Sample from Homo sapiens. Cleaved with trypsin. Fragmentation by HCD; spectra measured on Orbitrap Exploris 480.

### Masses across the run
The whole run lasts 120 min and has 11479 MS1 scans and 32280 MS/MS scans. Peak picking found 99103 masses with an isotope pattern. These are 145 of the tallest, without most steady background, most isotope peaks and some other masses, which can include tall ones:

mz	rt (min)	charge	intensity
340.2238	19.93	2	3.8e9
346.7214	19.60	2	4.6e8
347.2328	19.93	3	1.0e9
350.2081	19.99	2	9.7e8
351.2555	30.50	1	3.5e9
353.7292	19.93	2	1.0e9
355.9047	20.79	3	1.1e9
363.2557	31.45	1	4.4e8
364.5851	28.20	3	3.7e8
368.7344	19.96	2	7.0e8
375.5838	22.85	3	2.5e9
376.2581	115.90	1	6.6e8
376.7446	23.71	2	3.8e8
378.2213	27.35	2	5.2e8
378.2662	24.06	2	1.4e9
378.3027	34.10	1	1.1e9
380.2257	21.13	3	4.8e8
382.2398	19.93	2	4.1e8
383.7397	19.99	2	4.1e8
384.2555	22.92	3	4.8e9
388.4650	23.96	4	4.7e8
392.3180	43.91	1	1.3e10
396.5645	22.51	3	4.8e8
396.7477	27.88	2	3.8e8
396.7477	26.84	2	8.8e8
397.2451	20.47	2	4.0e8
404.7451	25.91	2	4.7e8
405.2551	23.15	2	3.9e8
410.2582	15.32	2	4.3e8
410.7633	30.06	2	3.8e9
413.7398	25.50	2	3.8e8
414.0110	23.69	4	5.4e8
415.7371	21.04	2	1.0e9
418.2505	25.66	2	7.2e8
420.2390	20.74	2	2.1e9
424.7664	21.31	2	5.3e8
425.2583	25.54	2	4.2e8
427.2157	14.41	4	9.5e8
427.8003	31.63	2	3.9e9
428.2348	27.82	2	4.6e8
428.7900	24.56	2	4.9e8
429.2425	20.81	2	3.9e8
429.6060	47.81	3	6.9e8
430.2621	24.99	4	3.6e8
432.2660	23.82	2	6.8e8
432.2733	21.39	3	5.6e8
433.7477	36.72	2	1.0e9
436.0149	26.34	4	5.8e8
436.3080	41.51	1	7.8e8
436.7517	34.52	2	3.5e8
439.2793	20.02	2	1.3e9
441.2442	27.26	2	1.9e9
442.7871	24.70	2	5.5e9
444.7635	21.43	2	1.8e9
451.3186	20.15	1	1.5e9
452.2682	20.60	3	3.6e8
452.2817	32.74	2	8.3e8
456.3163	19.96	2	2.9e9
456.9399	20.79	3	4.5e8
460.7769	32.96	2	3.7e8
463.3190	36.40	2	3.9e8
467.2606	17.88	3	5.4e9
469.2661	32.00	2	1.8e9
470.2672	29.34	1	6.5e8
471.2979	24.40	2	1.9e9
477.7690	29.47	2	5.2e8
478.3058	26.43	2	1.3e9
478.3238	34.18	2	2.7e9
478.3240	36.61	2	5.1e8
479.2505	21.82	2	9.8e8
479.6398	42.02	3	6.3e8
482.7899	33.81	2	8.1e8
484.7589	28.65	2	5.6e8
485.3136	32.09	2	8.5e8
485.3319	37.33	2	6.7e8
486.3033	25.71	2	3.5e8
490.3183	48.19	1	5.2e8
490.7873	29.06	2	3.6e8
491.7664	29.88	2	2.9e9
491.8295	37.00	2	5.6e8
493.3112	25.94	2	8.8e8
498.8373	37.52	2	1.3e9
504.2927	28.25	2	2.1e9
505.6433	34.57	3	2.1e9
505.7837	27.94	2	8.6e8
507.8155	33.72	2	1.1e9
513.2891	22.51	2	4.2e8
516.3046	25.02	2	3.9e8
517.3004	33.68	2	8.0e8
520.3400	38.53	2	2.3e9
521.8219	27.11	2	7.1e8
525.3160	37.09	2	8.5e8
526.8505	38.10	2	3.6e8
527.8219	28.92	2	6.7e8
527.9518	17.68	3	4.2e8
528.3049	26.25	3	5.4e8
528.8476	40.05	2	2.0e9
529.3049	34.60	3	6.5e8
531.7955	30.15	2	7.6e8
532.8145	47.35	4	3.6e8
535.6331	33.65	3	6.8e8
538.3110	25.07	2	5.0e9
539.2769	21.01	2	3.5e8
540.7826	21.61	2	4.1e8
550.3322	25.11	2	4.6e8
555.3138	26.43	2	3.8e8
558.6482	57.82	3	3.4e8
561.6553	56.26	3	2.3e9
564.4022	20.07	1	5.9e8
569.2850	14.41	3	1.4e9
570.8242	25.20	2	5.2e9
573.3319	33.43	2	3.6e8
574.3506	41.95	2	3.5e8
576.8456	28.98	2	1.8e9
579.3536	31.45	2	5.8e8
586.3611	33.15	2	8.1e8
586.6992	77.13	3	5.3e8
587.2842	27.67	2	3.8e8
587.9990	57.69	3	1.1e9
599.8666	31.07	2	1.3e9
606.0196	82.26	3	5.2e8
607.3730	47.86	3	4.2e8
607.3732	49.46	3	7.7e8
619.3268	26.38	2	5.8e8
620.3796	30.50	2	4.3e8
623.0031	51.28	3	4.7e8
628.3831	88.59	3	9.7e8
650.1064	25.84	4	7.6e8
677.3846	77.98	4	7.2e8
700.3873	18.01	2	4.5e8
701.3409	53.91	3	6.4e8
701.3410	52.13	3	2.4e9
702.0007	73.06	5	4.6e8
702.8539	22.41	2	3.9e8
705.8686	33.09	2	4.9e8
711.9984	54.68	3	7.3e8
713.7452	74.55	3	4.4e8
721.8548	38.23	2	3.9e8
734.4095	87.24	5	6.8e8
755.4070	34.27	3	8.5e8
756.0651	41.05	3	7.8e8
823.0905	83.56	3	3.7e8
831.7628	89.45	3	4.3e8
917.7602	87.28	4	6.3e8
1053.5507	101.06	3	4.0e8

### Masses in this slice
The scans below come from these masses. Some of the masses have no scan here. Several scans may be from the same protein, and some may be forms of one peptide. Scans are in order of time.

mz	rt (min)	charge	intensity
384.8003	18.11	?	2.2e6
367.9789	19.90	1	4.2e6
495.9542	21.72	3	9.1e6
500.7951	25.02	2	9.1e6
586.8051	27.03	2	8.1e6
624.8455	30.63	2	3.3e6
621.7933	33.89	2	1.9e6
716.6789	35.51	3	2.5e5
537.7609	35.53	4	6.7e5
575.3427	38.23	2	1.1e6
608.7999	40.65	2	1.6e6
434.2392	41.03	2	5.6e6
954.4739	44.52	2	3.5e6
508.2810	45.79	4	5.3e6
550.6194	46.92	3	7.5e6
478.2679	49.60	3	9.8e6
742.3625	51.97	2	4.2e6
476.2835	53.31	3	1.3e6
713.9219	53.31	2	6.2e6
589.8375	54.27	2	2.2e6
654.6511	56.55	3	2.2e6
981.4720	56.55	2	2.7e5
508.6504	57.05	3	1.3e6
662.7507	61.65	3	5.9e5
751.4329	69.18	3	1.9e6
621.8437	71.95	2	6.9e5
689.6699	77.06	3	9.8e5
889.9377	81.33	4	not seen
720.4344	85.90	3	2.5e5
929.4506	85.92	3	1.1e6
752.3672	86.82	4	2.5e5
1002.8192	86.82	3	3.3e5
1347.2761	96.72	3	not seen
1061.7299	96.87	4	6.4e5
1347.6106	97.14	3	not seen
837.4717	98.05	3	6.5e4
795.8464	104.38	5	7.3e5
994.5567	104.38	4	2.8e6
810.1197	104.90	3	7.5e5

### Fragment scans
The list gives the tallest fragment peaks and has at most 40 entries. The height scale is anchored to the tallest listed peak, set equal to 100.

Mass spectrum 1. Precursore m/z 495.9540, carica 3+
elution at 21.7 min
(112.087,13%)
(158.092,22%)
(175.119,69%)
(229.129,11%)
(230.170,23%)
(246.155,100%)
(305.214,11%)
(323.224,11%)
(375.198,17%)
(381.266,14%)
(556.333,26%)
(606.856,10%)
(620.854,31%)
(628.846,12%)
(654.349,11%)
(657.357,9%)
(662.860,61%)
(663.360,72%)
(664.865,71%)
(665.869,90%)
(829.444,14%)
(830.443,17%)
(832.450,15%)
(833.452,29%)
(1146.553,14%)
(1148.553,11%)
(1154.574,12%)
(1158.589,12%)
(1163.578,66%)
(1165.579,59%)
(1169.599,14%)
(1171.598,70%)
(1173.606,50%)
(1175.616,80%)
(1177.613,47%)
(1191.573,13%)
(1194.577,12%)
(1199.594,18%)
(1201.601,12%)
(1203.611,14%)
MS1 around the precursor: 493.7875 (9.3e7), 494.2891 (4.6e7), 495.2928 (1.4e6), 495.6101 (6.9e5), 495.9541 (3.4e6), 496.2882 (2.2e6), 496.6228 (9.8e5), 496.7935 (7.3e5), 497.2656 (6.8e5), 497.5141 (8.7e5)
Interpretation: [TMTpro]-GK[TMTpro]STEEAR
Conf.: very likely
Source protein: Glucose-6-phosphate isomerase (GPI, P06744)
Peak identities: 112.087 (R-NH3 immonium) | 158.092 (y1-NH3) | 175.119 (y1) | 229.129 (y2-NH3) | 246.155 (y2) | 305.214 (cleaved tag) | 375.198 (y3) | 556.333 (b5 2+) | 620.854 (b6 2+)

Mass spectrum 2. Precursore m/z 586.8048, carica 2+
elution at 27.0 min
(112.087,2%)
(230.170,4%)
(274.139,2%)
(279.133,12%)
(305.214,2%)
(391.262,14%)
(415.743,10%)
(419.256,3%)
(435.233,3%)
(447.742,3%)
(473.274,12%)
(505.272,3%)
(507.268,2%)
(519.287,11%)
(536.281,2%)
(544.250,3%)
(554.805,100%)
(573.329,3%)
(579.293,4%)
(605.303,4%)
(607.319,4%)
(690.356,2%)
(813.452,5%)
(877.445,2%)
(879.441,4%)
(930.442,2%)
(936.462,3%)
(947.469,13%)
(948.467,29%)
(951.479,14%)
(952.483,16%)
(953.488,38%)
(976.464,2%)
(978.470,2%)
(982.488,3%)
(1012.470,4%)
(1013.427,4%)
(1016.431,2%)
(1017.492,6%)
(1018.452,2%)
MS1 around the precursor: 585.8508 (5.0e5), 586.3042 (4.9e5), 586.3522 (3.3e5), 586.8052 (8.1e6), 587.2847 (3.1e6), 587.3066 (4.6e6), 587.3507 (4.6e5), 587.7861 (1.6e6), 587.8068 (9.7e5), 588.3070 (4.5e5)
Interpretation: not identified

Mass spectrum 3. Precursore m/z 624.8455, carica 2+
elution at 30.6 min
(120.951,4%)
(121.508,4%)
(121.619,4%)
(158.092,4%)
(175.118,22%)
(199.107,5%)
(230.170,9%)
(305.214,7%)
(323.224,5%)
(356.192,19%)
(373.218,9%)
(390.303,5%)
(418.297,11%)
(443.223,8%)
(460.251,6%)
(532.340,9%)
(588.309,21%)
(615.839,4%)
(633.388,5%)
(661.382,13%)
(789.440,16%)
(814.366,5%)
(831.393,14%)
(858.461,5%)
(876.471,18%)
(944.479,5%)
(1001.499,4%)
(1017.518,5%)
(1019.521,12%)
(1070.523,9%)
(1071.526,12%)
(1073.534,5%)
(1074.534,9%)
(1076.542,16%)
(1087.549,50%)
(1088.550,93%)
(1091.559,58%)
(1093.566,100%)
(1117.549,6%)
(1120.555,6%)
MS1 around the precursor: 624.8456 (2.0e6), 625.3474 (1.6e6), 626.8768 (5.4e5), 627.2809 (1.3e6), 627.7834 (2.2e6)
Interpretation: [TMTpro]-LNEQSPTR
Conf.: near certain
Source protein: Vesicle-trafficking protein SEC22b (SEC22B, O75396)
Peak identities: 158.092 (y1-NH3) | 175.118 (y1) | 305.214 (cleaved tag) | 356.192 (y3-NH3) | 373.218 (y3) | 390.303 (a1) | 418.297 (b1) | 443.223 (y4-NH3) | 460.251 (y4) | 532.340 (b2) | 588.309 (y5) | 615.839 (precursor-H2O 2+) | 633.388 (a3) | 661.382 (b3) | 789.440 (b4) | 814.366 (y7-NH3) | 831.393 (y7) | 858.461 (b5-H2O) | 876.471 (b5)

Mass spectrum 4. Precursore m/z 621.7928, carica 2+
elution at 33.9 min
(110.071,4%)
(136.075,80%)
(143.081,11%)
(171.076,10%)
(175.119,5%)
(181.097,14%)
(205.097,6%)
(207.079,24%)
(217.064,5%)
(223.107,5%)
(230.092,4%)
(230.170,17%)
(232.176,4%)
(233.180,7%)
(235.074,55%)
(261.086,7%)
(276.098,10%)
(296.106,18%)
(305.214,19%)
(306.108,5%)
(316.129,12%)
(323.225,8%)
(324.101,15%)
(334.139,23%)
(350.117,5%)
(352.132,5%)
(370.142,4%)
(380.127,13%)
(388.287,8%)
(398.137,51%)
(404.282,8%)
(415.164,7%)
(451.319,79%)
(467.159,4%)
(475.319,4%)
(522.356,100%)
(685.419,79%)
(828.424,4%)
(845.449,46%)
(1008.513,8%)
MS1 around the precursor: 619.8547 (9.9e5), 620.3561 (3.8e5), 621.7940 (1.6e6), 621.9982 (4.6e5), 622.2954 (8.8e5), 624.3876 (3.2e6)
Interpretation: M[Oxidation]SYC[Carbamidomethyl]YAK[TMTpro]
Conf.: near certain
Source protein: Fibrillin-1 (FBN1, P35555)
Peak identities: 136.075 (Y immonium) | 171.076 (b2-CH4SO) | 207.079 (a2) | 217.064 (b2-H2O) | 235.074 (b2) | 296.106 (int. YC[Carbamidomethyl]-CO) | 305.214 (cleaved tag) | 324.101 (int. YC[Carbamidomethyl]) | 334.139 (b3-CH4SO) | 370.142 (a3) | 380.127 (b3-H2O) | 398.137 (b3) | 451.319 (y1) | 522.356 (y2) | 685.419 (y3) | 828.424 (y4-NH3) | 845.449 (y4) | 1008.513 (y5)

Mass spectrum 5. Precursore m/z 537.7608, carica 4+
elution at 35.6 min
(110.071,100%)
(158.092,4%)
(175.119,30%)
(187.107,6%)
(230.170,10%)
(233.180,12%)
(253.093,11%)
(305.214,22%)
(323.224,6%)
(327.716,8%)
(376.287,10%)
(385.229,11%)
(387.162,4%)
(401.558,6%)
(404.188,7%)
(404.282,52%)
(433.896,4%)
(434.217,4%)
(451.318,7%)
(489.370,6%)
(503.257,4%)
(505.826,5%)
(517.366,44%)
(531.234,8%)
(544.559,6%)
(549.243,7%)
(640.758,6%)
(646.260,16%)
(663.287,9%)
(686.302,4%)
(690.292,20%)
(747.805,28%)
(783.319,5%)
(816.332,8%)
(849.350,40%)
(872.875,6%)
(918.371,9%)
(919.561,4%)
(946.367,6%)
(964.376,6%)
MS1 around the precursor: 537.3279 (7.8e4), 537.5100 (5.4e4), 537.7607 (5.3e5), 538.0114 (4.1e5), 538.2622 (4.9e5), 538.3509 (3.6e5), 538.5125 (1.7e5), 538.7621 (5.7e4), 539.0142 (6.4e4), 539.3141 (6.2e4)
Interpretation: [TMTpro]-VIHDVC[Carbamidomethyl]RN[Deamidated]GEC[Carbamidomethyl]VNDR
Conf.: near certain
Source protein: Fibrillin-1 (FBN1, P35555)
Peak identities: 110.071 (H immonium) | 158.092 (y1-NH3) | 175.119 (y1) | 253.093 (int. HD) | 305.214 (cleaved tag) | 327.716 (b3 2+) | 376.287 (a1) | 385.229 (b4 2+) | 387.162 (y3-NH3) | 404.188 (y3) | 404.282 (b1) | 433.896 (b8 3+) | 489.370 (a2) | 503.257 (y4) | 517.366 (b2) | 531.234 (int. DVC[Carbamidomethyl]R) | 544.559 (y13 3+) | 640.758 (y10 2+) | 646.260 (y5-NH3) | 663.287 (y5) | 690.292 (y11 2+) | 747.805 (y12 2+) | 816.332 (y13 2+) | 849.350 (y7) | 872.875 (y14 2+) | 946.367 (y8-H2O) | 964.376 (y8)

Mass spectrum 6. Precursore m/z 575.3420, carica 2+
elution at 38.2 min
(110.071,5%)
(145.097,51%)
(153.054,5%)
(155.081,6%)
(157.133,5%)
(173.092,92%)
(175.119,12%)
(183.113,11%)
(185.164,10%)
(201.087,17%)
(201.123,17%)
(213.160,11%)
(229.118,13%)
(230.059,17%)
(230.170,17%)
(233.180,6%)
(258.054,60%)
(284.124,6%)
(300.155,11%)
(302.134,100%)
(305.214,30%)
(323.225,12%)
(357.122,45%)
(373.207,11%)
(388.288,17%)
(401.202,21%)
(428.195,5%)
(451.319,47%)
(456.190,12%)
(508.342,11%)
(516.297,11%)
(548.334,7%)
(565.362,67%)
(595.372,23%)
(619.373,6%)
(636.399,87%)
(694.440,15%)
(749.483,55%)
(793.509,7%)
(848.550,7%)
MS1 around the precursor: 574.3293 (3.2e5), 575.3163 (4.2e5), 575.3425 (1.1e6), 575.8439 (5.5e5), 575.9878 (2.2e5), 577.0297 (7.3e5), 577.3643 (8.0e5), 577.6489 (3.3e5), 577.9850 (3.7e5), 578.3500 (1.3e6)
Interpretation: TAEVLANK[TMTpro]
Conf.: near certain
Source protein: Cytoplasmic dynein 1 heavy chain 1 (DYNC1H1, Q14204)
Peak identities: 145.097 (a2) | 155.081 (b2-H2O) | 173.092 (b2) | 185.164 (int. VL-CO) | 201.087 (int. AE) | 201.123 (int. EV-CO) | 213.160 (int. VL) | 229.118 (int. EV) | 284.124 (b3-H2O) | 300.155 (int. AEV) | 302.134 (b3) | 305.214 (cleaved tag) | 373.207 (a4) | 401.202 (b4) | 451.319 (y1) | 548.334 (y2-NH3) | 565.362 (y2) | 619.373 (y3-NH3) | 636.399 (y3) | 749.483 (y4) | 848.550 (y5)

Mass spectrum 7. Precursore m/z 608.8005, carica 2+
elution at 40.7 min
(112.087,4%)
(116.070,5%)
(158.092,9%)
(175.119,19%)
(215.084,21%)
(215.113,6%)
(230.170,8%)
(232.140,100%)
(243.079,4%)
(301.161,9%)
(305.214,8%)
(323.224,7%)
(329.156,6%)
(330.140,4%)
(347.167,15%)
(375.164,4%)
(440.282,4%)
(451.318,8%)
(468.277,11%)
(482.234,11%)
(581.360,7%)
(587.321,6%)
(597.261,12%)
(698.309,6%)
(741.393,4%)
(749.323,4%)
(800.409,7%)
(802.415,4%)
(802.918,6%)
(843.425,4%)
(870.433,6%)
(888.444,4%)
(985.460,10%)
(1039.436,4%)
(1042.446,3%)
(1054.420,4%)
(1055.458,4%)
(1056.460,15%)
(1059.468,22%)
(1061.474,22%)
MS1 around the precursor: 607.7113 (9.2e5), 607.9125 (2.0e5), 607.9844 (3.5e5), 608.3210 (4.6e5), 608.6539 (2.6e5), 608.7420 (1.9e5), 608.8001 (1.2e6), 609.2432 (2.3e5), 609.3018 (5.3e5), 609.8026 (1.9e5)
Interpretation: [TMTpro]-YLC[Carbamidomethyl]Q[Deamidated]N[Deamidated]GR
Conf.: near certain
Source protein: Fibrillin-1 (FBN1, P35555)
Peak identities: 112.087 (R-NH3 immonium) | 158.092 (y1-NH3) | 175.119 (y1) | 215.113 (y2-NH3) | 232.140 (y2) | 305.214 (cleaved tag) | 329.156 (y3-H2O) | 330.140 (y3-NH3) | 347.167 (y3) | 375.164 (y6 2+) | 440.282 (a1) | 468.277 (b1) | 581.360 (b2) | 741.393 (b3) | 749.323 (y6) | 870.433 (b4) | 985.460 (b5)

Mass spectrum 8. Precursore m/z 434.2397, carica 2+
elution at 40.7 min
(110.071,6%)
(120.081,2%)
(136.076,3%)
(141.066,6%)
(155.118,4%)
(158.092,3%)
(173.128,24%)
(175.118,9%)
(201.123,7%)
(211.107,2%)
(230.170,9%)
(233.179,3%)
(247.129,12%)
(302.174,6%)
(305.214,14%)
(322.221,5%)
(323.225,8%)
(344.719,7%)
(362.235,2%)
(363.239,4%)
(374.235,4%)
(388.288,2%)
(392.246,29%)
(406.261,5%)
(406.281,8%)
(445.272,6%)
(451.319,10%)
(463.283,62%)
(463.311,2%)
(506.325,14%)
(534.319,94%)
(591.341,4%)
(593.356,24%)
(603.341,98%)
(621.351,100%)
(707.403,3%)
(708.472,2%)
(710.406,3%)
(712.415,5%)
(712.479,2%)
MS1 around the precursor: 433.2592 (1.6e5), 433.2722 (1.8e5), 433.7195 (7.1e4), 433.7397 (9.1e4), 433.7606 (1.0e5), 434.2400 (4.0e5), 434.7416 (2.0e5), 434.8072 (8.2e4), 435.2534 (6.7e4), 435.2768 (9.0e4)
Interpretation: no reliable match

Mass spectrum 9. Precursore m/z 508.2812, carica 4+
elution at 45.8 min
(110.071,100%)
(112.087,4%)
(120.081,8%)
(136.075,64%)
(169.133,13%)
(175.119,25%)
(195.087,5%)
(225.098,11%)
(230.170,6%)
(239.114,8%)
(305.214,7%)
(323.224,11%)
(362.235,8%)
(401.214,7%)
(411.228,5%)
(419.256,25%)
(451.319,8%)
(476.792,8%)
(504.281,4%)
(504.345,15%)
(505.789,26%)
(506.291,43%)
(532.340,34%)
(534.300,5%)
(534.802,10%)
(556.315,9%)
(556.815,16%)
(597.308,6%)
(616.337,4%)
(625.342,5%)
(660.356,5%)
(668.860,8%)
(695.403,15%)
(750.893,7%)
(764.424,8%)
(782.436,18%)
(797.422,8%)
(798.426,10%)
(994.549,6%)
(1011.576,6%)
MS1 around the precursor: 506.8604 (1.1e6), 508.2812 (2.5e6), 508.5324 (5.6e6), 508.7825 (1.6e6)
Interpretation: [TMTpro]-GGIYSHTPVSLGRPER
Conf.: near certain
Source protein: Tubulointerstitial nephritis antigen-like (TINAGL1, Q9GZM7)
Peak identities: 110.071 (H immonium) | 112.087 (R-NH3 immonium) | 136.075 (Y immonium) | 175.119 (y1) | 225.098 (int. SH) | 239.114 (int. HT) | 305.214 (cleaved tag) | 362.235 (b1) | 401.214 (y3) | 419.256 (b2) | 504.345 (a3) | 505.789 (y9 2+) | 532.340 (b3) | 556.315 (y10 2+) | 597.308 (y5-NH3) | 695.403 (b4) | 764.424 (b5-H2O) | 782.436 (b5) | 797.422 (y7-NH3)

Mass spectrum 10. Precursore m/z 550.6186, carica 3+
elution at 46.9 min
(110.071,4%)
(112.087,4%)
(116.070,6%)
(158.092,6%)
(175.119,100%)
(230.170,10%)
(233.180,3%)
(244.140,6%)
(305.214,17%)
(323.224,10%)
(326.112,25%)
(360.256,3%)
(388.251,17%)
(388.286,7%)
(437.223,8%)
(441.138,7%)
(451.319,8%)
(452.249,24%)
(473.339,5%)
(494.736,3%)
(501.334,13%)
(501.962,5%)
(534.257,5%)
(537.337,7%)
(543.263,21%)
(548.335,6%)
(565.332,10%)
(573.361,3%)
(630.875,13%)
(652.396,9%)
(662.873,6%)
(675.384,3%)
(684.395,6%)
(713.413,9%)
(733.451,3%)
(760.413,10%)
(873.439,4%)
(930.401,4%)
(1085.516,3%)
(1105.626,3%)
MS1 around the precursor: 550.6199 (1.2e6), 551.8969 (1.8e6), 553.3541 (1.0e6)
Interpretation: [TMTpro]-M[Oxidation]LPDK[TMTpro]DC[Trioxidation]R
Conf.: very likely
Source protein: Cofilin-1 (CFL1, P23528)
Peak identities: 112.087 (R-NH3 immonium) | 158.092 (y1-NH3) | 175.119 (y1) | 305.214 (cleaved tag) | 326.112 (y2) | 437.223 (y4 2+) | 441.138 (y3) | 452.249 (b1) | 494.736 (y5 2+) | 501.334 (b2-CH4SO) | 534.257 (y6-H2O 2+) | 537.337 (a2) | 543.263 (y6 2+) | 548.335 (int. DK[TMTpro]) | 565.332 (b2) | 662.873 (b6 2+) | 713.413 (b4-CH4SO) | 760.413 (int. PDK[TMTpro]D) | 873.439 (y4) | 1085.516 (y6)

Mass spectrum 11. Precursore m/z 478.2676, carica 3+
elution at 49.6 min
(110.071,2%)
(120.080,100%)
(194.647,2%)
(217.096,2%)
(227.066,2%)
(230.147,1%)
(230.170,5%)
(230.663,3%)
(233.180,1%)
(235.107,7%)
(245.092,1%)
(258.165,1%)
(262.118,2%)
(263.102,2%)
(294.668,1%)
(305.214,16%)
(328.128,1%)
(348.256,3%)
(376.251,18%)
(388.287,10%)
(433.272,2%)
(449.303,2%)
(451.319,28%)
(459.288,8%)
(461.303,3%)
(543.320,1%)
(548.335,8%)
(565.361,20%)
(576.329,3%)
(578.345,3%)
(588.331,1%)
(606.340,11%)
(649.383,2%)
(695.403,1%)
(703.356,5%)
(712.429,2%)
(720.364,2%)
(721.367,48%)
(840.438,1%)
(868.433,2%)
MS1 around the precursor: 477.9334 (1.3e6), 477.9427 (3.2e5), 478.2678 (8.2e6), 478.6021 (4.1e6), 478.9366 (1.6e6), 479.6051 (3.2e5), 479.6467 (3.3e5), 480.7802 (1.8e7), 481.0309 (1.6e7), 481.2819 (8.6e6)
Interpretation: [TMTpro]-ATEDFNK[TMTpro]
Conf.: very likely
Source protein: Fibrillin-1 (FBN1, P35555)
Peak identities: 120.080 (F immonium) | 235.107 (int. DF-CO) | 262.118 (int. FN) | 263.102 (int. DF) | 305.214 (cleaved tag) | 348.256 (a1) | 376.251 (b1) | 449.303 (a2) | 451.319 (y1) | 459.288 (b2-H2O) | 548.335 (y2-NH3) | 565.361 (y2) | 578.345 (a3) | 588.331 (b3-H2O) | 606.340 (b3) | 695.403 (y3-NH3) | 703.356 (b4-H2O) | 712.429 (y3) | 721.367 (b4) | 840.438 (a5) | 868.433 (b5)

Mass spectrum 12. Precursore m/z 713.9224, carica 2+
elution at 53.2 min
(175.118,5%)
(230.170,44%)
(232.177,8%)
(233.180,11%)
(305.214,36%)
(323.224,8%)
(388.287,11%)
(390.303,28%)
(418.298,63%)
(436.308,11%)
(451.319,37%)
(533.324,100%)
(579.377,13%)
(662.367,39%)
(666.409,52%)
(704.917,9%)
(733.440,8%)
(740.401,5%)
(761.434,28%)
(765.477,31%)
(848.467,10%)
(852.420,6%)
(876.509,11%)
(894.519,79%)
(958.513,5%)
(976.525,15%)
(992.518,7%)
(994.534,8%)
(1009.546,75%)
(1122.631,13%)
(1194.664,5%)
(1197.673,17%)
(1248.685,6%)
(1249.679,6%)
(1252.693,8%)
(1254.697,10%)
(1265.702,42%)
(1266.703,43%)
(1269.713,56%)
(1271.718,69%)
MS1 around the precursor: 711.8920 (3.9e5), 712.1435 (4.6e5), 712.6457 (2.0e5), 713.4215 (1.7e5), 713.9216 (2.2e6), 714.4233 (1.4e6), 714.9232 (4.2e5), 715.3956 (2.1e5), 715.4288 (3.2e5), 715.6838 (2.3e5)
Interpretation: [TMTpro]-LN[Deamidated]EVSQK[TMTpro]
Conf.: near certain
Source protein: Fibrillin-1 (FBN1, P35555)
Peak identities: 305.214 (cleaved tag) | 390.303 (a1) | 418.298 (b1) | 451.319 (y1) | 533.324 (b2) | 579.377 (y2) | 662.367 (b3) | 666.409 (y3) | 704.917 (precursor-H2O 2+) | 733.440 (a4) | 761.434 (b4) | 765.477 (y4) | 848.467 (b5) | 876.509 (y5-H2O) | 894.519 (y5) | 958.513 (b6-H2O) | 976.525 (b6) | 992.518 (y6-NH3) | 1009.546 (y6)

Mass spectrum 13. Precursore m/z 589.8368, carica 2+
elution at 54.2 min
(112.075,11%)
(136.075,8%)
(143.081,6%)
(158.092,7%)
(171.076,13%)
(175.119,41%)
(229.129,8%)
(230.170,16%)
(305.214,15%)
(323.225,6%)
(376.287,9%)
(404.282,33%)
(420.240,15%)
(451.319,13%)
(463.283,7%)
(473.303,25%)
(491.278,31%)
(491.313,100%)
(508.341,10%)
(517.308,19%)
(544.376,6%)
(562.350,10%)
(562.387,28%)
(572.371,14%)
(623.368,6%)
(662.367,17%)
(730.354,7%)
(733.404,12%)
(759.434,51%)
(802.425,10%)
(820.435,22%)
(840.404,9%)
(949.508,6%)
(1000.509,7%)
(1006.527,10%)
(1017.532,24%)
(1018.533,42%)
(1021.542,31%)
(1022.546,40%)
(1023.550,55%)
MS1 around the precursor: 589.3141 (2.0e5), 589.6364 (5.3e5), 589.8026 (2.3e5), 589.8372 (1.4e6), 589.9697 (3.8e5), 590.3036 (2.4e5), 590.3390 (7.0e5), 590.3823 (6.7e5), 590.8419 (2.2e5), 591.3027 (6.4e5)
Interpretation: [TMTpro]-DLEASIAR
Conf.: near certain
Source protein: Cytoplasmic dynein 1 heavy chain 1 (DYNC1H1, Q14204)
Peak identities: 158.092 (y1-NH3) | 175.119 (y1) | 229.129 (y2-NH3) | 305.214 (cleaved tag) | 420.240 (b1) | 517.308 (y5) | 662.367 (b3) | 733.404 (b4) | 759.434 (y7) | 802.425 (b5-H2O) | 820.435 (b5)

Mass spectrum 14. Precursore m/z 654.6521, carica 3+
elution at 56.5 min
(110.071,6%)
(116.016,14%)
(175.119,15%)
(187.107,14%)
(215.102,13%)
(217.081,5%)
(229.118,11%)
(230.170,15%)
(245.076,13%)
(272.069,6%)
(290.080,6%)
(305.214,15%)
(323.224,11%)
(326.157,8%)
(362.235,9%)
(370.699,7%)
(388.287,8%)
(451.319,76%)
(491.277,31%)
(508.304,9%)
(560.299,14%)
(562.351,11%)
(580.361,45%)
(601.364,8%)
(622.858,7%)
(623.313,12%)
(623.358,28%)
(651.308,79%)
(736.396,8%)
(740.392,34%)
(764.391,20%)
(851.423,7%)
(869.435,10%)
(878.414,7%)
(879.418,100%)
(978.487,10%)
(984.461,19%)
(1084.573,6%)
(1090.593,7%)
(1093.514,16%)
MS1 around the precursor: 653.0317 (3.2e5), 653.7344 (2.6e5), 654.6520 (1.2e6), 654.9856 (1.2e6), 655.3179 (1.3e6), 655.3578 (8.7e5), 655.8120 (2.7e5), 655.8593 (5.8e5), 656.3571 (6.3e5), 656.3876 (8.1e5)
Interpretation: [TMTpro]-GEC[Carbamidomethyl]IDVDEC[Carbamidomethyl]EK[TMTpro]
Conf.: near certain
Source protein: Fibrillin-1 (FBN1, P35555)
Peak identities: 187.107 (int. DV-CO) | 215.102 (int. DV) | 217.081 (int. DE-CO) | 229.118 (int. ID) | 245.076 (int. DE) | 272.069 (int. EC[Carbamidomethyl]-H2O) | 290.080 (int. EC[Carbamidomethyl]) | 305.214 (cleaved tag) | 362.235 (b1) | 370.699 (y3 2+) | 451.319 (y1) | 491.277 (b2) | 562.351 (y2-H2O) | 580.361 (y2) | 623.313 (a3) | 651.308 (b3) | 736.396 (a4) | 740.392 (y3) | 764.391 (b4) | 851.423 (y4-H2O) | 869.435 (y4) | 879.418 (b5) | 978.487 (b6) | 984.461 (y5) | 1093.514 (b7)

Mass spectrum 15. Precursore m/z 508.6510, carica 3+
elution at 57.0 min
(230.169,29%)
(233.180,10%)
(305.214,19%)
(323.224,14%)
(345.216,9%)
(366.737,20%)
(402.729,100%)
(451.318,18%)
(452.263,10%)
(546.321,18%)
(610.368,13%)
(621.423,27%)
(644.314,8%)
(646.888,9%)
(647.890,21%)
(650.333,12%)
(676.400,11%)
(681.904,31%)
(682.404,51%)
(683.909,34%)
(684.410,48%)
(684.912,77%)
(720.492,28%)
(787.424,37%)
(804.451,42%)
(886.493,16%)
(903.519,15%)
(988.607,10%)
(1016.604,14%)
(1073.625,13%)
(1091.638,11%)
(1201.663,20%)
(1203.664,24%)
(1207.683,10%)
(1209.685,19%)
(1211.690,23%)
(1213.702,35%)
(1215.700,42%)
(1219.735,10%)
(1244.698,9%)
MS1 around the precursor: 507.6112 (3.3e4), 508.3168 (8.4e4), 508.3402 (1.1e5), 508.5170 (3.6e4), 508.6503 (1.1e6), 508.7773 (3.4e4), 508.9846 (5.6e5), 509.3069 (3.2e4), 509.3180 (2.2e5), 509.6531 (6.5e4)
Interpretation: [TMTpro]-RVEDVLGK[TMTpro]
Conf.: near certain
Source protein: Cytoplasmic dynein 1 heavy chain 1 (DYNC1H1, Q14204)
Peak identities: 305.214 (cleaved tag) | 345.216 (b3 2+) | 402.729 (b4 2+) | 451.318 (y1) | 452.263 (b5 2+) | 621.423 (y3) | 720.492 (y4) | 787.424 (b4-NH3) | 804.451 (b4) | 886.493 (b5-NH3) | 903.519 (b5) | 988.607 (a6) | 1016.604 (b6) | 1073.625 (b7)

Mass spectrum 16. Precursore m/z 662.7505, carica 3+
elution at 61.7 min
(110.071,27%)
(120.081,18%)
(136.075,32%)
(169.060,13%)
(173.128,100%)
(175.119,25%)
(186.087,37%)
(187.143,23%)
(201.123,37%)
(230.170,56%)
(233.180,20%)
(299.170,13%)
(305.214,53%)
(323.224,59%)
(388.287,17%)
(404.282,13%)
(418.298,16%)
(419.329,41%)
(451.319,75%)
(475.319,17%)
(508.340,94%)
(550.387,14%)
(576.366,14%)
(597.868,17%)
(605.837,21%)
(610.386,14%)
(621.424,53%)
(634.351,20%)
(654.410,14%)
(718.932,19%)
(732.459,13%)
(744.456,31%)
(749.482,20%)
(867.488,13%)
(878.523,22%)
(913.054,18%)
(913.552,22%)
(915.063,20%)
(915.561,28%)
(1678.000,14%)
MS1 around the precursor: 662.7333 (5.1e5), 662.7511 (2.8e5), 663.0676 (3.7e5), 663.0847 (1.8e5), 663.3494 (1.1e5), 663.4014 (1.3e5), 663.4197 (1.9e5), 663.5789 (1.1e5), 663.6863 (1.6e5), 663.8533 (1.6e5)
Interpretation: [TMTpro]-IK[TMTpro]SQELEVK[TMTpro]
Conf.: very likely
Source protein: Cytoplasmic dynein 1 heavy chain 1 (DYNC1H1, Q14204)
Peak identities: 305.214 (cleaved tag) | 418.298 (b1) | 451.319 (y1) | 550.387 (y2) | 597.868 (b5 2+) | 654.410 (b6 2+) | 718.932 (b7 2+)

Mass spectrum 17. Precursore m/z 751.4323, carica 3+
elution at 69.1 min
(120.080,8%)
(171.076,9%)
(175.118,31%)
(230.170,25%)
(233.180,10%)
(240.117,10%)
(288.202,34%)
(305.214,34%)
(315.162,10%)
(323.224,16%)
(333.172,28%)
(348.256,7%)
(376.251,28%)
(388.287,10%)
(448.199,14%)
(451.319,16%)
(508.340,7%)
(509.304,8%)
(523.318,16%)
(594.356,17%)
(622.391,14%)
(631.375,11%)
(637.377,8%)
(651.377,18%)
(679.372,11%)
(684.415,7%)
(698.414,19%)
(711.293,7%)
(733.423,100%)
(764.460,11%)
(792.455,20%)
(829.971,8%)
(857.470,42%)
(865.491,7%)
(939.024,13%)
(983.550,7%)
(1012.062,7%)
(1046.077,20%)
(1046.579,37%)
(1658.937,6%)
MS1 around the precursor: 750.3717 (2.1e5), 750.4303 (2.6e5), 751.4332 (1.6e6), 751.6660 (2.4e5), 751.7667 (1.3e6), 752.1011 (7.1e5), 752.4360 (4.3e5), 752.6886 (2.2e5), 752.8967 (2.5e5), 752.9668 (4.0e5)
Interpretation: [TMTpro]-AFAGPSQK[TMTpro]PETIELR
Conf.: near certain
Source protein: Thrombospondin-4 (THBS4, P35443)
Peak identities: 120.080 (F immonium) | 175.118 (y1) | 288.202 (y2) | 305.214 (cleaved tag) | 348.256 (a1) | 376.251 (b1) | 523.318 (b2) | 594.356 (b3) | 631.375 (y5) | 651.377 (b4) | 698.414 (b8 2+) | 792.455 (y11-H2O 2+) | 829.971 (y12 2+) | 857.470 (y7) | 865.491 (y13 2+) | 939.024 (y14 2+) | 1658.937 (y12)

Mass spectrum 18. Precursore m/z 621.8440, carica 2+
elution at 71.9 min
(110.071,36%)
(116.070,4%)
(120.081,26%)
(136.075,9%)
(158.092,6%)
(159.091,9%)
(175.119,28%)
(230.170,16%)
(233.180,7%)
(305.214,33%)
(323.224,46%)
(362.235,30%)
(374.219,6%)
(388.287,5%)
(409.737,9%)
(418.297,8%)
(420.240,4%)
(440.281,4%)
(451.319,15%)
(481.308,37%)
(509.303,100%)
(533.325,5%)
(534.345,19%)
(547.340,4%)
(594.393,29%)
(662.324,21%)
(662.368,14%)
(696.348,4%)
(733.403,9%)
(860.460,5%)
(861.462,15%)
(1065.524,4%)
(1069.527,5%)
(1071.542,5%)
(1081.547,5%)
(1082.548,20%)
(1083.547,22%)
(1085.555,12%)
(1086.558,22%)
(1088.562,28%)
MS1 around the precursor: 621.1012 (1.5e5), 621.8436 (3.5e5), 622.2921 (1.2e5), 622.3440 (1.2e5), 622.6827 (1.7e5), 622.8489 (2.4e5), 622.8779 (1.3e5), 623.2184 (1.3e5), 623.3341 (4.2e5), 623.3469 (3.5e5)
Interpretation: [TMTpro]-LETC[Carbamidomethyl]FLR
Conf.: very likely
Source protein: Fibrillin-1 (FBN1, P35555)
Peak identities: 120.081 (F immonium) | 158.092 (y1-NH3) | 175.119 (y1) | 305.214 (cleaved tag) | 418.297 (b1) | 547.340 (b2) | 696.348 (y5)

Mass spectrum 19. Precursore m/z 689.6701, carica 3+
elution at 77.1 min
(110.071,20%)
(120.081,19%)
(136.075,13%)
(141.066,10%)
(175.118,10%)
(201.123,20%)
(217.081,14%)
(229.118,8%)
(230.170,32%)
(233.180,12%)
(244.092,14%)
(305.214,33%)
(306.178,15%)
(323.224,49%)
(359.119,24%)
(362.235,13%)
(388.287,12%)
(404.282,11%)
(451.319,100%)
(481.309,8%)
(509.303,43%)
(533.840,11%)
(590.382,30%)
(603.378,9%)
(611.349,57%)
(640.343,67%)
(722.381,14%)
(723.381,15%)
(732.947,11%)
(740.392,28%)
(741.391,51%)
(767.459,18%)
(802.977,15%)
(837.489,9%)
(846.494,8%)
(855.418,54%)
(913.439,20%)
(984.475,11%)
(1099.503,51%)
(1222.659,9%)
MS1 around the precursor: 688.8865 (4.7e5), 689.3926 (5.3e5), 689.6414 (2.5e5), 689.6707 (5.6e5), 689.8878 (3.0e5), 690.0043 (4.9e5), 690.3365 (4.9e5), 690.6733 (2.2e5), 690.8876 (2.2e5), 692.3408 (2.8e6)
Interpretation: [TMTpro]-GFMTN[Deamidated]GADIDEC[Carbamidomethyl]K[TMTpro]
Conf.: very likely
Source protein: Fibrillin-1 (FBN1, P35555)
Peak identities: 120.081 (F immonium) | 201.123 (int. DI-CO) | 217.081 (int. TN[Deamidated]) | 229.118 (int. DI) | 244.092 (int. N[Deamidated]GA) | 305.214 (cleaved tag) | 306.178 (y2 2+) | 359.119 (int. N[Deamidated]GAD) | 362.235 (b1) | 451.319 (y1) | 481.309 (a2) | 509.303 (b2) | 611.349 (y2) | 640.343 (b3) | 722.381 (y3-H2O) | 723.381 (b4-H2O) | 740.392 (y3) | 741.391 (b4) | 855.418 (y4) | 913.439 (b6) | 984.475 (b7) | 1099.503 (b8)

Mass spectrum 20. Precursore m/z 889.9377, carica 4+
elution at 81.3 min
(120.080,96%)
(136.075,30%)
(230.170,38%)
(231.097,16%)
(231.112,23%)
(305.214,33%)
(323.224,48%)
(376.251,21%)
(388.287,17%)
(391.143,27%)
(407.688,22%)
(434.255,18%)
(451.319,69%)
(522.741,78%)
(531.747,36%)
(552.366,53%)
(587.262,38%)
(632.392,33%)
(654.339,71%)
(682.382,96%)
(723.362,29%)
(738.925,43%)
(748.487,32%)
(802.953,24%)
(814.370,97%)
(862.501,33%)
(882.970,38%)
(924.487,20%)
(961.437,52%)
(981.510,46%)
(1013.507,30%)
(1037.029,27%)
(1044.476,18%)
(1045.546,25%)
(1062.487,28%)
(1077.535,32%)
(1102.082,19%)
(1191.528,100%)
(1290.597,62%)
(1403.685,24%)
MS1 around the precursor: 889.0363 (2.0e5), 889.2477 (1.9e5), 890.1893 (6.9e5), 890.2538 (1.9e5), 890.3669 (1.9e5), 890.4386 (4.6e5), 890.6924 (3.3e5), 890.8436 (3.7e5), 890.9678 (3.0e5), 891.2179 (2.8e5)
Interpretation: [TMTpro]-EGYC[Carbamidomethyl]FTEVLQNM[Oxidation]C[Carbamidomethyl]QIGSSNRNPVTK[TMTpro]
Conf.: near certain
Source protein: Fibrillin-1 (FBN1, P35555)
Peak identities: 120.080 (F immonium) | 136.075 (Y immonium) | 231.097 (int. TE) | 305.214 (cleaved tag) | 434.255 (b1) | 451.319 (y1) | 552.366 (y2) | 654.339 (b3) | 682.382 (y10 2+) | 738.925 (y11 2+) | 748.487 (y4) | 802.953 (y12 2+) | 814.370 (b4) | 882.970 (y13 2+) | 961.437 (b5) | 981.510 (y15-CH4SO 2+) | 1013.507 (y15 2+) | 1044.476 (b6-H2O) | 1062.487 (b6) | 1077.535 (y16 2+) | 1191.528 (b7) | 1290.597 (b8) | 1403.685 (b9)

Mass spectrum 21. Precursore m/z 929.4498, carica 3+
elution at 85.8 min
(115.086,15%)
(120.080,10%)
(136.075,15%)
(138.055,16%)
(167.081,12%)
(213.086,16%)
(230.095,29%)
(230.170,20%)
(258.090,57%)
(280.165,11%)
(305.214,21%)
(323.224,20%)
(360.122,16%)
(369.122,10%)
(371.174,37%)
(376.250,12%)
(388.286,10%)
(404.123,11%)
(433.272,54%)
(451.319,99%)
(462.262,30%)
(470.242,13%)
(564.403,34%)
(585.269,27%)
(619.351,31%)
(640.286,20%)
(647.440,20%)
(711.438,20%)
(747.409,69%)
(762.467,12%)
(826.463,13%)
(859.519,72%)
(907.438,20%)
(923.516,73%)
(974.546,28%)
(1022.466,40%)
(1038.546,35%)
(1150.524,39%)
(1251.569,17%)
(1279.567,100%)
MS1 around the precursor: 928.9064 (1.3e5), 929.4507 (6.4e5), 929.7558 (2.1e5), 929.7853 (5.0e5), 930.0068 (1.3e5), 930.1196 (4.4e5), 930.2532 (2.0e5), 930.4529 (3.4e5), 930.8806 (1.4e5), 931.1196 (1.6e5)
Interpretation: [TMTpro]-QWQC[Carbamidomethyl]DQEPC[Carbamidomethyl]LVDPDM[Oxidation]IK[TMTpro]
Conf.: near certain
Source protein: Tubulointerstitial nephritis antigen-like (TINAGL1, Q9GZM7)
Peak identities: 213.086 (int. DP) | 230.095 (int. PC[Carbamidomethyl]-CO) | 258.090 (int. PC[Carbamidomethyl]) | 305.214 (cleaved tag) | 360.122 (int. PDM[Oxidation]) | 371.174 (int. PC[Carbamidomethyl]L) | 404.123 (int. QC[Carbamidomethyl]D) | 433.272 (b1) | 451.319 (y1) | 462.262 (y5 2+) | 470.242 (int. PC[Carbamidomethyl]LV) | 564.403 (y2) | 585.269 (int. PC[Carbamidomethyl]LVD) | 619.351 (b2) | 647.440 (y3-CH4SO) | 711.438 (y3) | 747.409 (b3) | 762.467 (y4-CH4SO) | 826.463 (y4) | 859.519 (y5-CH4SO) | 907.438 (b4) | 923.516 (y5) | 974.546 (y6-CH4SO) | 1022.466 (b5) | 1038.546 (y6) | 1150.524 (b6) | 1251.569 (a7) | 1279.567 (b7)

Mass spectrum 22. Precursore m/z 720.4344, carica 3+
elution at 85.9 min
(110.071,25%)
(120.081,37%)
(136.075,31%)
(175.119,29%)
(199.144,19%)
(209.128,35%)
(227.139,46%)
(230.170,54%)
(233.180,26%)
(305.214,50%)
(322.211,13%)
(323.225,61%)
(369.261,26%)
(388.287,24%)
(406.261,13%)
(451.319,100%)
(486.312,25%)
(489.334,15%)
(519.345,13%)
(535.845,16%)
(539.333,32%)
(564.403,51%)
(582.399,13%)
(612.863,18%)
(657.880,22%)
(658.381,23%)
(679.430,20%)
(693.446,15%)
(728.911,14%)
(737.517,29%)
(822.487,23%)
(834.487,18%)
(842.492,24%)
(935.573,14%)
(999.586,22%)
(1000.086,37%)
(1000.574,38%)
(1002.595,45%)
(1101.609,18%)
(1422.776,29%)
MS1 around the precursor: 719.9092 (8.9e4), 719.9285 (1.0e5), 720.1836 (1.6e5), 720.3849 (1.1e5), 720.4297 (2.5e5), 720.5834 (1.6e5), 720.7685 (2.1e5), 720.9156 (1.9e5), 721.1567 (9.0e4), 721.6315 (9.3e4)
Interpretation: [TMTpro]-K[TMTpro]PQDFLEELK[TMTpro]
Conf.: near certain
Source protein: Thrombospondin-4 (THBS4, P35443)
Peak identities: 120.081 (F immonium) | 305.214 (cleaved tag) | 369.261 (b1 2+) | 451.319 (y1) | 539.333 (b4 2+) | 564.403 (y2) | 612.863 (b5 2+) | 693.446 (y3) | 737.517 (b1) | 822.487 (y4) | 935.573 (y5) | 1422.776 (y9)

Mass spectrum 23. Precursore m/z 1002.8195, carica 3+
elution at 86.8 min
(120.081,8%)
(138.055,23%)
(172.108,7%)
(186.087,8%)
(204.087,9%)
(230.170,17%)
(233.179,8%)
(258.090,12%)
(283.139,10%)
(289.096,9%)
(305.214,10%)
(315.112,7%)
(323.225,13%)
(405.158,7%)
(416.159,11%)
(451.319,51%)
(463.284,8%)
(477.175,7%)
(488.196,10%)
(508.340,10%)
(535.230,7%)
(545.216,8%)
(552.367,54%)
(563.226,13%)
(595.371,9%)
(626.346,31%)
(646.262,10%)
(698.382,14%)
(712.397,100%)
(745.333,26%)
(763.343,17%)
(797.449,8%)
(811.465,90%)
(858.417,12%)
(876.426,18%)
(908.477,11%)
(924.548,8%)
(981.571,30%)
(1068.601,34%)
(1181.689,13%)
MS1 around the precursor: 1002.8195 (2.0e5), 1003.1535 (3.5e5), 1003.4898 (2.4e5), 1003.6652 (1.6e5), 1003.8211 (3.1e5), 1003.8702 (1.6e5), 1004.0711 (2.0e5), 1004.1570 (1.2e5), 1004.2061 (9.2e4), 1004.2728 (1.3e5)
Interpretation: TGPC[Carbamidomethyl]FTVISNQM[Oxidation]C[Carbamidomethyl]QGQLSGIVC[Carbamidomethyl]TK[TMTpro]
Conf.: near certain
Source protein: Fibrillin-1 (FBN1, P35555)
Peak identities: 120.081 (F immonium) | 186.087 (int. QG) | 258.090 (int. PC[Carbamidomethyl]) | 289.096 (int. C[Carbamidomethyl]Q) | 305.214 (cleaved tag) | 315.112 (int. GPC[Carbamidomethyl]) | 405.158 (int. PC[Carbamidomethyl]F) | 416.159 (b4) | 451.319 (y1) | 477.175 (int. SNQM[Oxidation]) | 535.230 (a5) | 545.216 (b5-H2O) | 552.367 (y2) | 563.226 (b5) | 646.262 (b6-H2O) | 712.397 (y3) | 745.333 (b7-H2O) | 763.343 (b7) | 811.465 (y4) | 858.417 (b8-H2O) | 876.426 (b8) | 924.548 (y5) | 981.571 (y6) | 1068.601 (y7) | 1181.689 (y8)

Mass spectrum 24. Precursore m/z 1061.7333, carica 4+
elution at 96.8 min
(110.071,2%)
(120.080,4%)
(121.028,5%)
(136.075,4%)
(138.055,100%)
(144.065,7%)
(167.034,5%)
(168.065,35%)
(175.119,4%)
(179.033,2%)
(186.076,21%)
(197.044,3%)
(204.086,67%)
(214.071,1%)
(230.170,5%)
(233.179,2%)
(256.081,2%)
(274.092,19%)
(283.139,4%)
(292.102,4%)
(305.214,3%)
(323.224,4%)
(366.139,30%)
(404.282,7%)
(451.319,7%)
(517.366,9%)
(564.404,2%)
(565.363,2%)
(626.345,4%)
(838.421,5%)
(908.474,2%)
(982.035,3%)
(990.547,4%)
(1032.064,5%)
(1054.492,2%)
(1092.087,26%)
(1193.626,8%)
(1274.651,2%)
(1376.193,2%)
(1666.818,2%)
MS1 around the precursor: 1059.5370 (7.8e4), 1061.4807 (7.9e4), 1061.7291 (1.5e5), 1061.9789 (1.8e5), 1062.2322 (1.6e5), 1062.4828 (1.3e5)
Interpretation: [TMTpro]-VLPVN[Glycan:HexNAc5Hex5Fuc1NeuAc1]VTDYC[Carbamidomethyl]QLVR with an M+1 precursor
Conf.: very likely
Source protein: Fibrillin-1 (FBN1, P35555)
Peak identities: 136.075 (Y immonium) | 138.055 (oxonium HexNAc fragment) | 144.065 (oxonium HexNAc fragment) | 168.065 (oxonium HexNAc-2H2O) | 175.119 (y1) | 186.076 (oxonium HexNAc-H2O) | 204.086 (oxonium HexNAc) | 274.092 (oxonium NeuAc-H2O) | 292.102 (oxonium NeuAc) | 305.214 (cleaved tag) | 366.139 (oxonium HexHexNAc) | 404.282 (b1) | 517.366 (b2) | 838.421 (y6) | 990.547 (Y0 2+) | 1054.492 (y8) | 1092.087 (Y1 2+) | 1193.626 (Y2 2+) | 1274.651 (Y3 2+)

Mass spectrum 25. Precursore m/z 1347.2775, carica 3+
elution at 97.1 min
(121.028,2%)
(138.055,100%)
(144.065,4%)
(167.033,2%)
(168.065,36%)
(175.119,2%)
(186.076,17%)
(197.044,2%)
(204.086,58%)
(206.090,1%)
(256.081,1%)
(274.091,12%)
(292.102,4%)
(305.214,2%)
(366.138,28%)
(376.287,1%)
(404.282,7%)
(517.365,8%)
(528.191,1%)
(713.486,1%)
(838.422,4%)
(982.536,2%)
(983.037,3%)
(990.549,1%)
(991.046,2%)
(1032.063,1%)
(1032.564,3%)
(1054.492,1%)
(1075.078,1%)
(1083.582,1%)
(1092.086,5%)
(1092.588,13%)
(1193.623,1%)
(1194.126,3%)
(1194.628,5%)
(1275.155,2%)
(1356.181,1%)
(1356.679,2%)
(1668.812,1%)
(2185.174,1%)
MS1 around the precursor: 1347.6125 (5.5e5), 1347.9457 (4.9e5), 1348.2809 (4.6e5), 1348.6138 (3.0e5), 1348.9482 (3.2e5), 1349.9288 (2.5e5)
Interpretation: [TMTpro]-VLPVNVTDYC[Carbamidomethyl]QLVR, glycosylated (about 2060 Da of glycan, composition uncertain)
Conf.: very likely
Source protein: Fibrillin-1 (FBN1, P35555)
Peak identities: 138.055 (oxonium HexNAc fragment) | 144.065 (oxonium HexNAc fragment) | 168.065 (oxonium HexNAc-2H2O) | 175.119 (y1) | 186.076 (oxonium HexNAc-H2O) | 204.086 (oxonium HexNAc) | 274.091 (oxonium NeuAc-H2O) | 292.102 (oxonium NeuAc) | 305.214 (cleaved tag) | 366.138 (oxonium HexHexNAc) | 376.287 (a1) | 404.282 (b1) | 517.365 (b2) | 528.191 (oxonium Hex2HexNAc) | 713.486 (b4) | 838.422 (y6) | 990.549 (Y0 2+) | 991.046 (Y0 2+ iso1) | 1054.492 (y8) | 1092.086 (Y1 2+) | 1193.623 (Y2 2+) | 1194.126 (Y2 2+ iso1) | 1194.628 (Y2 2+ iso2)

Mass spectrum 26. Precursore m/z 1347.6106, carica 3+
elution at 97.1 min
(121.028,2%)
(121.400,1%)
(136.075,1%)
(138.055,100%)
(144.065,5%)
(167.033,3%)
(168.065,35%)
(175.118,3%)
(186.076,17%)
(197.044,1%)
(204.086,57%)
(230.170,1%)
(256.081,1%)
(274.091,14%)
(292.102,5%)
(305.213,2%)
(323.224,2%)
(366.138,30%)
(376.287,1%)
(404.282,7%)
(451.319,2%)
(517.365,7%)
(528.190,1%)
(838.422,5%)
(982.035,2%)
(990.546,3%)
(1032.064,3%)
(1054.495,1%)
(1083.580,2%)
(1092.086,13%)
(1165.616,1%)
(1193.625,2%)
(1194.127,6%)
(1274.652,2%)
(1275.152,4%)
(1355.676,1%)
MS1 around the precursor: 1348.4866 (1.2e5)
Interpretation: [TMTpro]-VLPVNVTDYC[Carbamidomethyl]QLVR with an N-glycan of about 2061 Da, composition not settled
Conf.: very likely
Source protein: Fibrillin-1 (FBN1, P35555)
Peak identities: 136.075 (Y immonium) | 138.055 (oxonium HexNAc fragment) | 144.065 (oxonium HexNAc fragment) | 168.065 (oxonium HexNAc-2H2O) | 175.118 (y1) | 186.076 (oxonium HexNAc-H2O) | 204.086 (oxonium HexNAc) | 305.213 (cleaved tag) | 366.138 (oxonium HexHexNAc) | 376.287 (a1) | 404.282 (b1) | 517.365 (b2) | 528.190 (oxonium Hex2HexNAc) | 838.422 (y6) | 990.546 (Y0 2+) | 1054.495 (y8) | 1092.086 (Y1 2+) | 1193.625 (Y2 2+) | 1194.127 (Y2 2+ iso1) | 1274.652 (Y3 2+) | 1275.152 (Y3 2+ iso1) | 1355.676 (Y4 2+)

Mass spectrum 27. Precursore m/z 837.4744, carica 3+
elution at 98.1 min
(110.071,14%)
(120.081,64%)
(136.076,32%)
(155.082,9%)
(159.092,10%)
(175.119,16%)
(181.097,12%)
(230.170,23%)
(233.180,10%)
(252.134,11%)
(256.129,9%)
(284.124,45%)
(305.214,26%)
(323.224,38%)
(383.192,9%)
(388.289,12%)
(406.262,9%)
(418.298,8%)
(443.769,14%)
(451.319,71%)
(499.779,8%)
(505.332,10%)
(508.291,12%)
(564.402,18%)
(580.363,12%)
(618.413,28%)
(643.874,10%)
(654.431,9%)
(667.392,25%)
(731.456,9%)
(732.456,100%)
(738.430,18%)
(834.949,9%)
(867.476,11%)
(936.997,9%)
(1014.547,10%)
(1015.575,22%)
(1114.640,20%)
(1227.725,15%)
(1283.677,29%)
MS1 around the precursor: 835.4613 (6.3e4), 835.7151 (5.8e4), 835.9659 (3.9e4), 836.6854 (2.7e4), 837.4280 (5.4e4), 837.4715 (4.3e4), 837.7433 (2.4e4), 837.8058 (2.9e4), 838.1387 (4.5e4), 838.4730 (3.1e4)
Interpretation: [TMTpro]-TVLNPGEVLPTAFEASEK[TMTpro]
Conf.: very likely
Source protein: Tubulointerstitial nephritis antigen-like (TINAGL1, Q9GZM7)
Peak identities: 120.081 (F immonium) | 155.082 (int. PG) | 284.124 (int. PGE) | 305.214 (cleaved tag) | 383.192 (int. PGEV) | 406.262 (b1) | 451.319 (y1) | 505.332 (b2) | 580.363 (y2) | 618.413 (b3) | 667.392 (y3) | 732.456 (b4) | 738.430 (y4) | 867.476 (y5) | 1014.547 (y6) | 1015.575 (b7) | 1114.640 (b8) | 1227.725 (b9) | 1283.677 (y9)

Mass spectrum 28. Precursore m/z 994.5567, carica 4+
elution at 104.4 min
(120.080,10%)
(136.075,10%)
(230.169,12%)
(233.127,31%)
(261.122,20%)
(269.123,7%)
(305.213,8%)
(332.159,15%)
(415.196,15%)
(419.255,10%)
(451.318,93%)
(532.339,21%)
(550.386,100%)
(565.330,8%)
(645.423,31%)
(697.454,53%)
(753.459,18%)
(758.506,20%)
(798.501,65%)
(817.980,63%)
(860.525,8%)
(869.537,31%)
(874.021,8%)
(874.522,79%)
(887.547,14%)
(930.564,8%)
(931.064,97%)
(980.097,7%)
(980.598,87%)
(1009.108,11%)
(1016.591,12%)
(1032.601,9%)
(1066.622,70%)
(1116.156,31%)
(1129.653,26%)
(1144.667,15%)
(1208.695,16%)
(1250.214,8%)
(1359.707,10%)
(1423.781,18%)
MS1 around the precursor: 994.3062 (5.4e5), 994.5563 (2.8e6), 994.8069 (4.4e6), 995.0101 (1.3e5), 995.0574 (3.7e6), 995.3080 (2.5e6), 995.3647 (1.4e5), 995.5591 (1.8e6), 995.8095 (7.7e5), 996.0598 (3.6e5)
Interpretation: [TMTpro]-NIILEEGK[TMTpro]EILVGDVGQTVDDPYATFVK[TMTpro]
Conf.: near certain
Source protein: Cofilin-1 (CFL1, P23528)
Peak identities: 120.080 (F immonium) | 136.075 (Y immonium) | 233.127 (int. PY-CO) | 261.122 (int. PY) | 305.213 (cleaved tag) | 332.159 (int. PYA) | 419.255 (b1) | 451.318 (y1) | 532.339 (b2) | 550.386 (y2) | 565.330 (y7 2+) | 645.423 (b3) | 697.454 (y3) | 753.459 (b8 2+) | 758.506 (b4) | 798.501 (y4) | 817.980 (b9 2+) | 869.537 (y5) | 874.522 (b10 2+) | 887.547 (b5) | 931.064 (b11 2+) | 980.598 (b12 2+) | 1009.108 (b13 2+) | 1016.591 (b6) | 1032.601 (y6) | 1066.622 (b14 2+) | 1116.156 (b15 2+) | 1129.653 (y7) | 1144.667 (b16 2+) | 1208.695 (b17 2+) | 1250.214 (b18-H2O 2+) | 1359.707 (y9) | 1423.781 (b21 2+)

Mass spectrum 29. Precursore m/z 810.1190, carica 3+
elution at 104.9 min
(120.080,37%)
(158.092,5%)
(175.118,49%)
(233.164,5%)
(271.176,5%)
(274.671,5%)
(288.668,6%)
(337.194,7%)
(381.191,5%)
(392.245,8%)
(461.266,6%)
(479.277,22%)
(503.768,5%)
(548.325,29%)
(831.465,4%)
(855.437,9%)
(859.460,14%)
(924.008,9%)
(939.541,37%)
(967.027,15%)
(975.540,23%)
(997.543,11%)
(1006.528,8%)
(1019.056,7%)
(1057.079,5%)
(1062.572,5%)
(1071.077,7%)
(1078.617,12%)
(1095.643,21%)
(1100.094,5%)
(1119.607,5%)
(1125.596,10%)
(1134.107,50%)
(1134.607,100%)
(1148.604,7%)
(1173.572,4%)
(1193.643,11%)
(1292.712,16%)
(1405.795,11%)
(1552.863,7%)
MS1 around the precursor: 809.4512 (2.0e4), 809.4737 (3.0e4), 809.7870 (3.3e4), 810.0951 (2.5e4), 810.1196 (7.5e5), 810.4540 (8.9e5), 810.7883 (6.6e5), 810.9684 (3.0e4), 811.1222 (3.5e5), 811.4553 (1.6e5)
Interpretation: [TMTpro]-SSPPWFIVDRPFLFFIR
Conf.: near certain
Source protein: Glia-derived nexin (SERPINE2, P07093)
Peak identities: 120.080 (F immonium) | 158.092 (y1-NH3) | 175.118 (y1) | 271.176 (y2-NH3) | 381.191 (int. PPW) | 392.245 (b1) | 461.266 (b2-H2O) | 479.277 (b2) | 548.325 (y8 2+) | 831.465 (a5) | 859.460 (b5) | 924.008 (b13 2+) | 939.541 (y7) | 967.027 (y15-NH3 2+) | 975.540 (y15 2+) | 997.543 (b14 2+) | 1006.528 (b6) | 1019.056 (y16 2+) | 1062.572 (b15-NH3 2+) | 1071.077 (b15 2+) | 1078.617 (y8-NH3) | 1095.643 (y8) | 1119.607 (b7) | 1193.643 (y9-NH3) | 1292.712 (y10-NH3) | 1405.795 (y11-NH3) | 1552.863 (y12-NH3)

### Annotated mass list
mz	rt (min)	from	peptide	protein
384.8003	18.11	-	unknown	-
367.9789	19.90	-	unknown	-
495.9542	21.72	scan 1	[TMTpro]-GK[TMTpro]STEEAR	GPI
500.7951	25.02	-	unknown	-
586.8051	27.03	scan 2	unknown	-
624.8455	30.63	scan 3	[TMTpro]-LNEQSPTR	SEC22B
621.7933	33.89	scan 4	M[Oxidation]SYC[Carbamidomethyl]YAK[TMTpro]	FBN1
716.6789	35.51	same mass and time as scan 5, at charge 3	[TMTpro]-VIHDVC[Carbamidomethyl]RN[Deamidated]GEC[Carbamidomethyl]VNDR	FBN1
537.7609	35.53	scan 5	[TMTpro]-VIHDVC[Carbamidomethyl]RN[Deamidated]GEC[Carbamidomethyl]VNDR	FBN1
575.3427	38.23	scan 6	TAEVLANK[TMTpro]	DYNC1H1
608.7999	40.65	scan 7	[TMTpro]-YLC[Carbamidomethyl]Q[Deamidated]N[Deamidated]GR	FBN1
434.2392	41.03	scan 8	unknown	-
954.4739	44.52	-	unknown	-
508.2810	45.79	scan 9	[TMTpro]-GGIYSHTPVSLGRPER	TINAGL1
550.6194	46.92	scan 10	[TMTpro]-M[Oxidation]LPDK[TMTpro]DC[Trioxidation]R	CFL1
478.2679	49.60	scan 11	[TMTpro]-ATEDFNK[TMTpro]	FBN1
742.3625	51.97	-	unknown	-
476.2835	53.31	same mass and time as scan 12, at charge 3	[TMTpro]-LN[Deamidated]EVSQK[TMTpro]	FBN1
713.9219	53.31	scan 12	[TMTpro]-LN[Deamidated]EVSQK[TMTpro]	FBN1
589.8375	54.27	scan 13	[TMTpro]-DLEASIAR	DYNC1H1
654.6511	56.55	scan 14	[TMTpro]-GEC[Carbamidomethyl]IDVDEC[Carbamidomethyl]EK[TMTpro]	FBN1
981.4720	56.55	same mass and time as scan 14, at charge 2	[TMTpro]-GEC[Carbamidomethyl]IDVDEC[Carbamidomethyl]EK[TMTpro]	FBN1
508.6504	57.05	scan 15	[TMTpro]-RVEDVLGK[TMTpro]	DYNC1H1
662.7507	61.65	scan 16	[TMTpro]-IK[TMTpro]SQELEVK[TMTpro]	DYNC1H1
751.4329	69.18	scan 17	[TMTpro]-AFAGPSQK[TMTpro]PETIELR	THBS4
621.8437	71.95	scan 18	[TMTpro]-LETC[Carbamidomethyl]FLR	FBN1
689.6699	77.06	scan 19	[TMTpro]-GFMTN[Deamidated]GADIDEC[Carbamidomethyl]K[TMTpro]	FBN1
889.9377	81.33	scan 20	[TMTpro]-EGYC[Carbamidomethyl]FTEVLQNM[Oxidation]C[Carbamidomethyl]QIGSSNRNPVTK[TMTpro]	FBN1
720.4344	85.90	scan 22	[TMTpro]-K[TMTpro]PQDFLEELK[TMTpro]	THBS4
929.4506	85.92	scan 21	[TMTpro]-QWQC[Carbamidomethyl]DQEPC[Carbamidomethyl]LVDPDM[Oxidation]IK[TMTpro]	TINAGL1
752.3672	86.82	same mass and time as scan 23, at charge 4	TGPC[Carbamidomethyl]FTVISNQM[Oxidation]C[Carbamidomethyl]QGQLSGIVC[Carbamidomethyl]TK[TMTpro]	FBN1
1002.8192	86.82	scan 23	TGPC[Carbamidomethyl]FTVISNQM[Oxidation]C[Carbamidomethyl]QGQLSGIVC[Carbamidomethyl]TK[TMTpro]	FBN1
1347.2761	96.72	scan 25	[TMTpro]-VLPVNVTDYC[Carbamidomethyl]QLVR carrying about 2060 Da of N-glycan of unsettled composition	FBN1
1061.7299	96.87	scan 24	[TMTpro]-VLPVN[Glycan:HexNAc5Hex5Fuc1NeuAc1]VTDYC[Carbamidomethyl]QLVR with an M+1 precursor	FBN1
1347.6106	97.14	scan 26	[TMTpro]-VLPVNVTDYC[Carbamidomethyl]QLVR carrying about 2061 Da of N-glycan of unsettled composition	FBN1
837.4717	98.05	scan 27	[TMTpro]-TVLNPGEVLPTAFEASEK[TMTpro]	TINAGL1
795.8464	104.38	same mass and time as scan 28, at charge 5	[TMTpro]-NIILEEGK[TMTpro]EILVGDVGQTVDDPYATFVK[TMTpro]	CFL1
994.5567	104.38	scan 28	[TMTpro]-NIILEEGK[TMTpro]EILVGDVGQTVDDPYATFVK[TMTpro]	CFL1
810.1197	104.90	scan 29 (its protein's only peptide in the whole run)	[TMTpro]-SSPPWFIVDRPFLFFIR	SERPINE2 (rests on one peptide)

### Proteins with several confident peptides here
- Scans 4, 5, 7, 11, 12, 14, 18, 19, 20, 23, 24, 25 and 26: 11 peptides of Fibrillin-1 (FBN1, P35555). These scans cover residues 183-206, 279-285, 381-387, 444-464, 486-496, 955-961, 2058-2064, 2336-2360 and 2395-2422 of its 2871 residues.
- Scans 6, 13, 15 and 16: 4 peptides of Cytoplasmic dynein 1 heavy chain 1 (DYNC1H1, Q14204). These scans cover residues 664-671, 2061-2068, 3224-3232 and 3439-3446 of its 4646 residues.
- Scans 9, 21 and 27: 3 peptides of Tubulointerstitial nephritis antigen-like (TINAGL1, Q9GZM7). These scans cover residues 132-148, 195-212 and 378-393 of its 467 residues.
- Scans 10 and 28: 2 peptides of Cofilin-1 (CFL1, P23528). These scans cover residues 46-81 of its 166 residues.
- Scans 17 and 22: 2 peptides of Thrombospondin-4 (THBS4, P35443). These scans cover residues 159-173 and 178-187 of its 961 residues.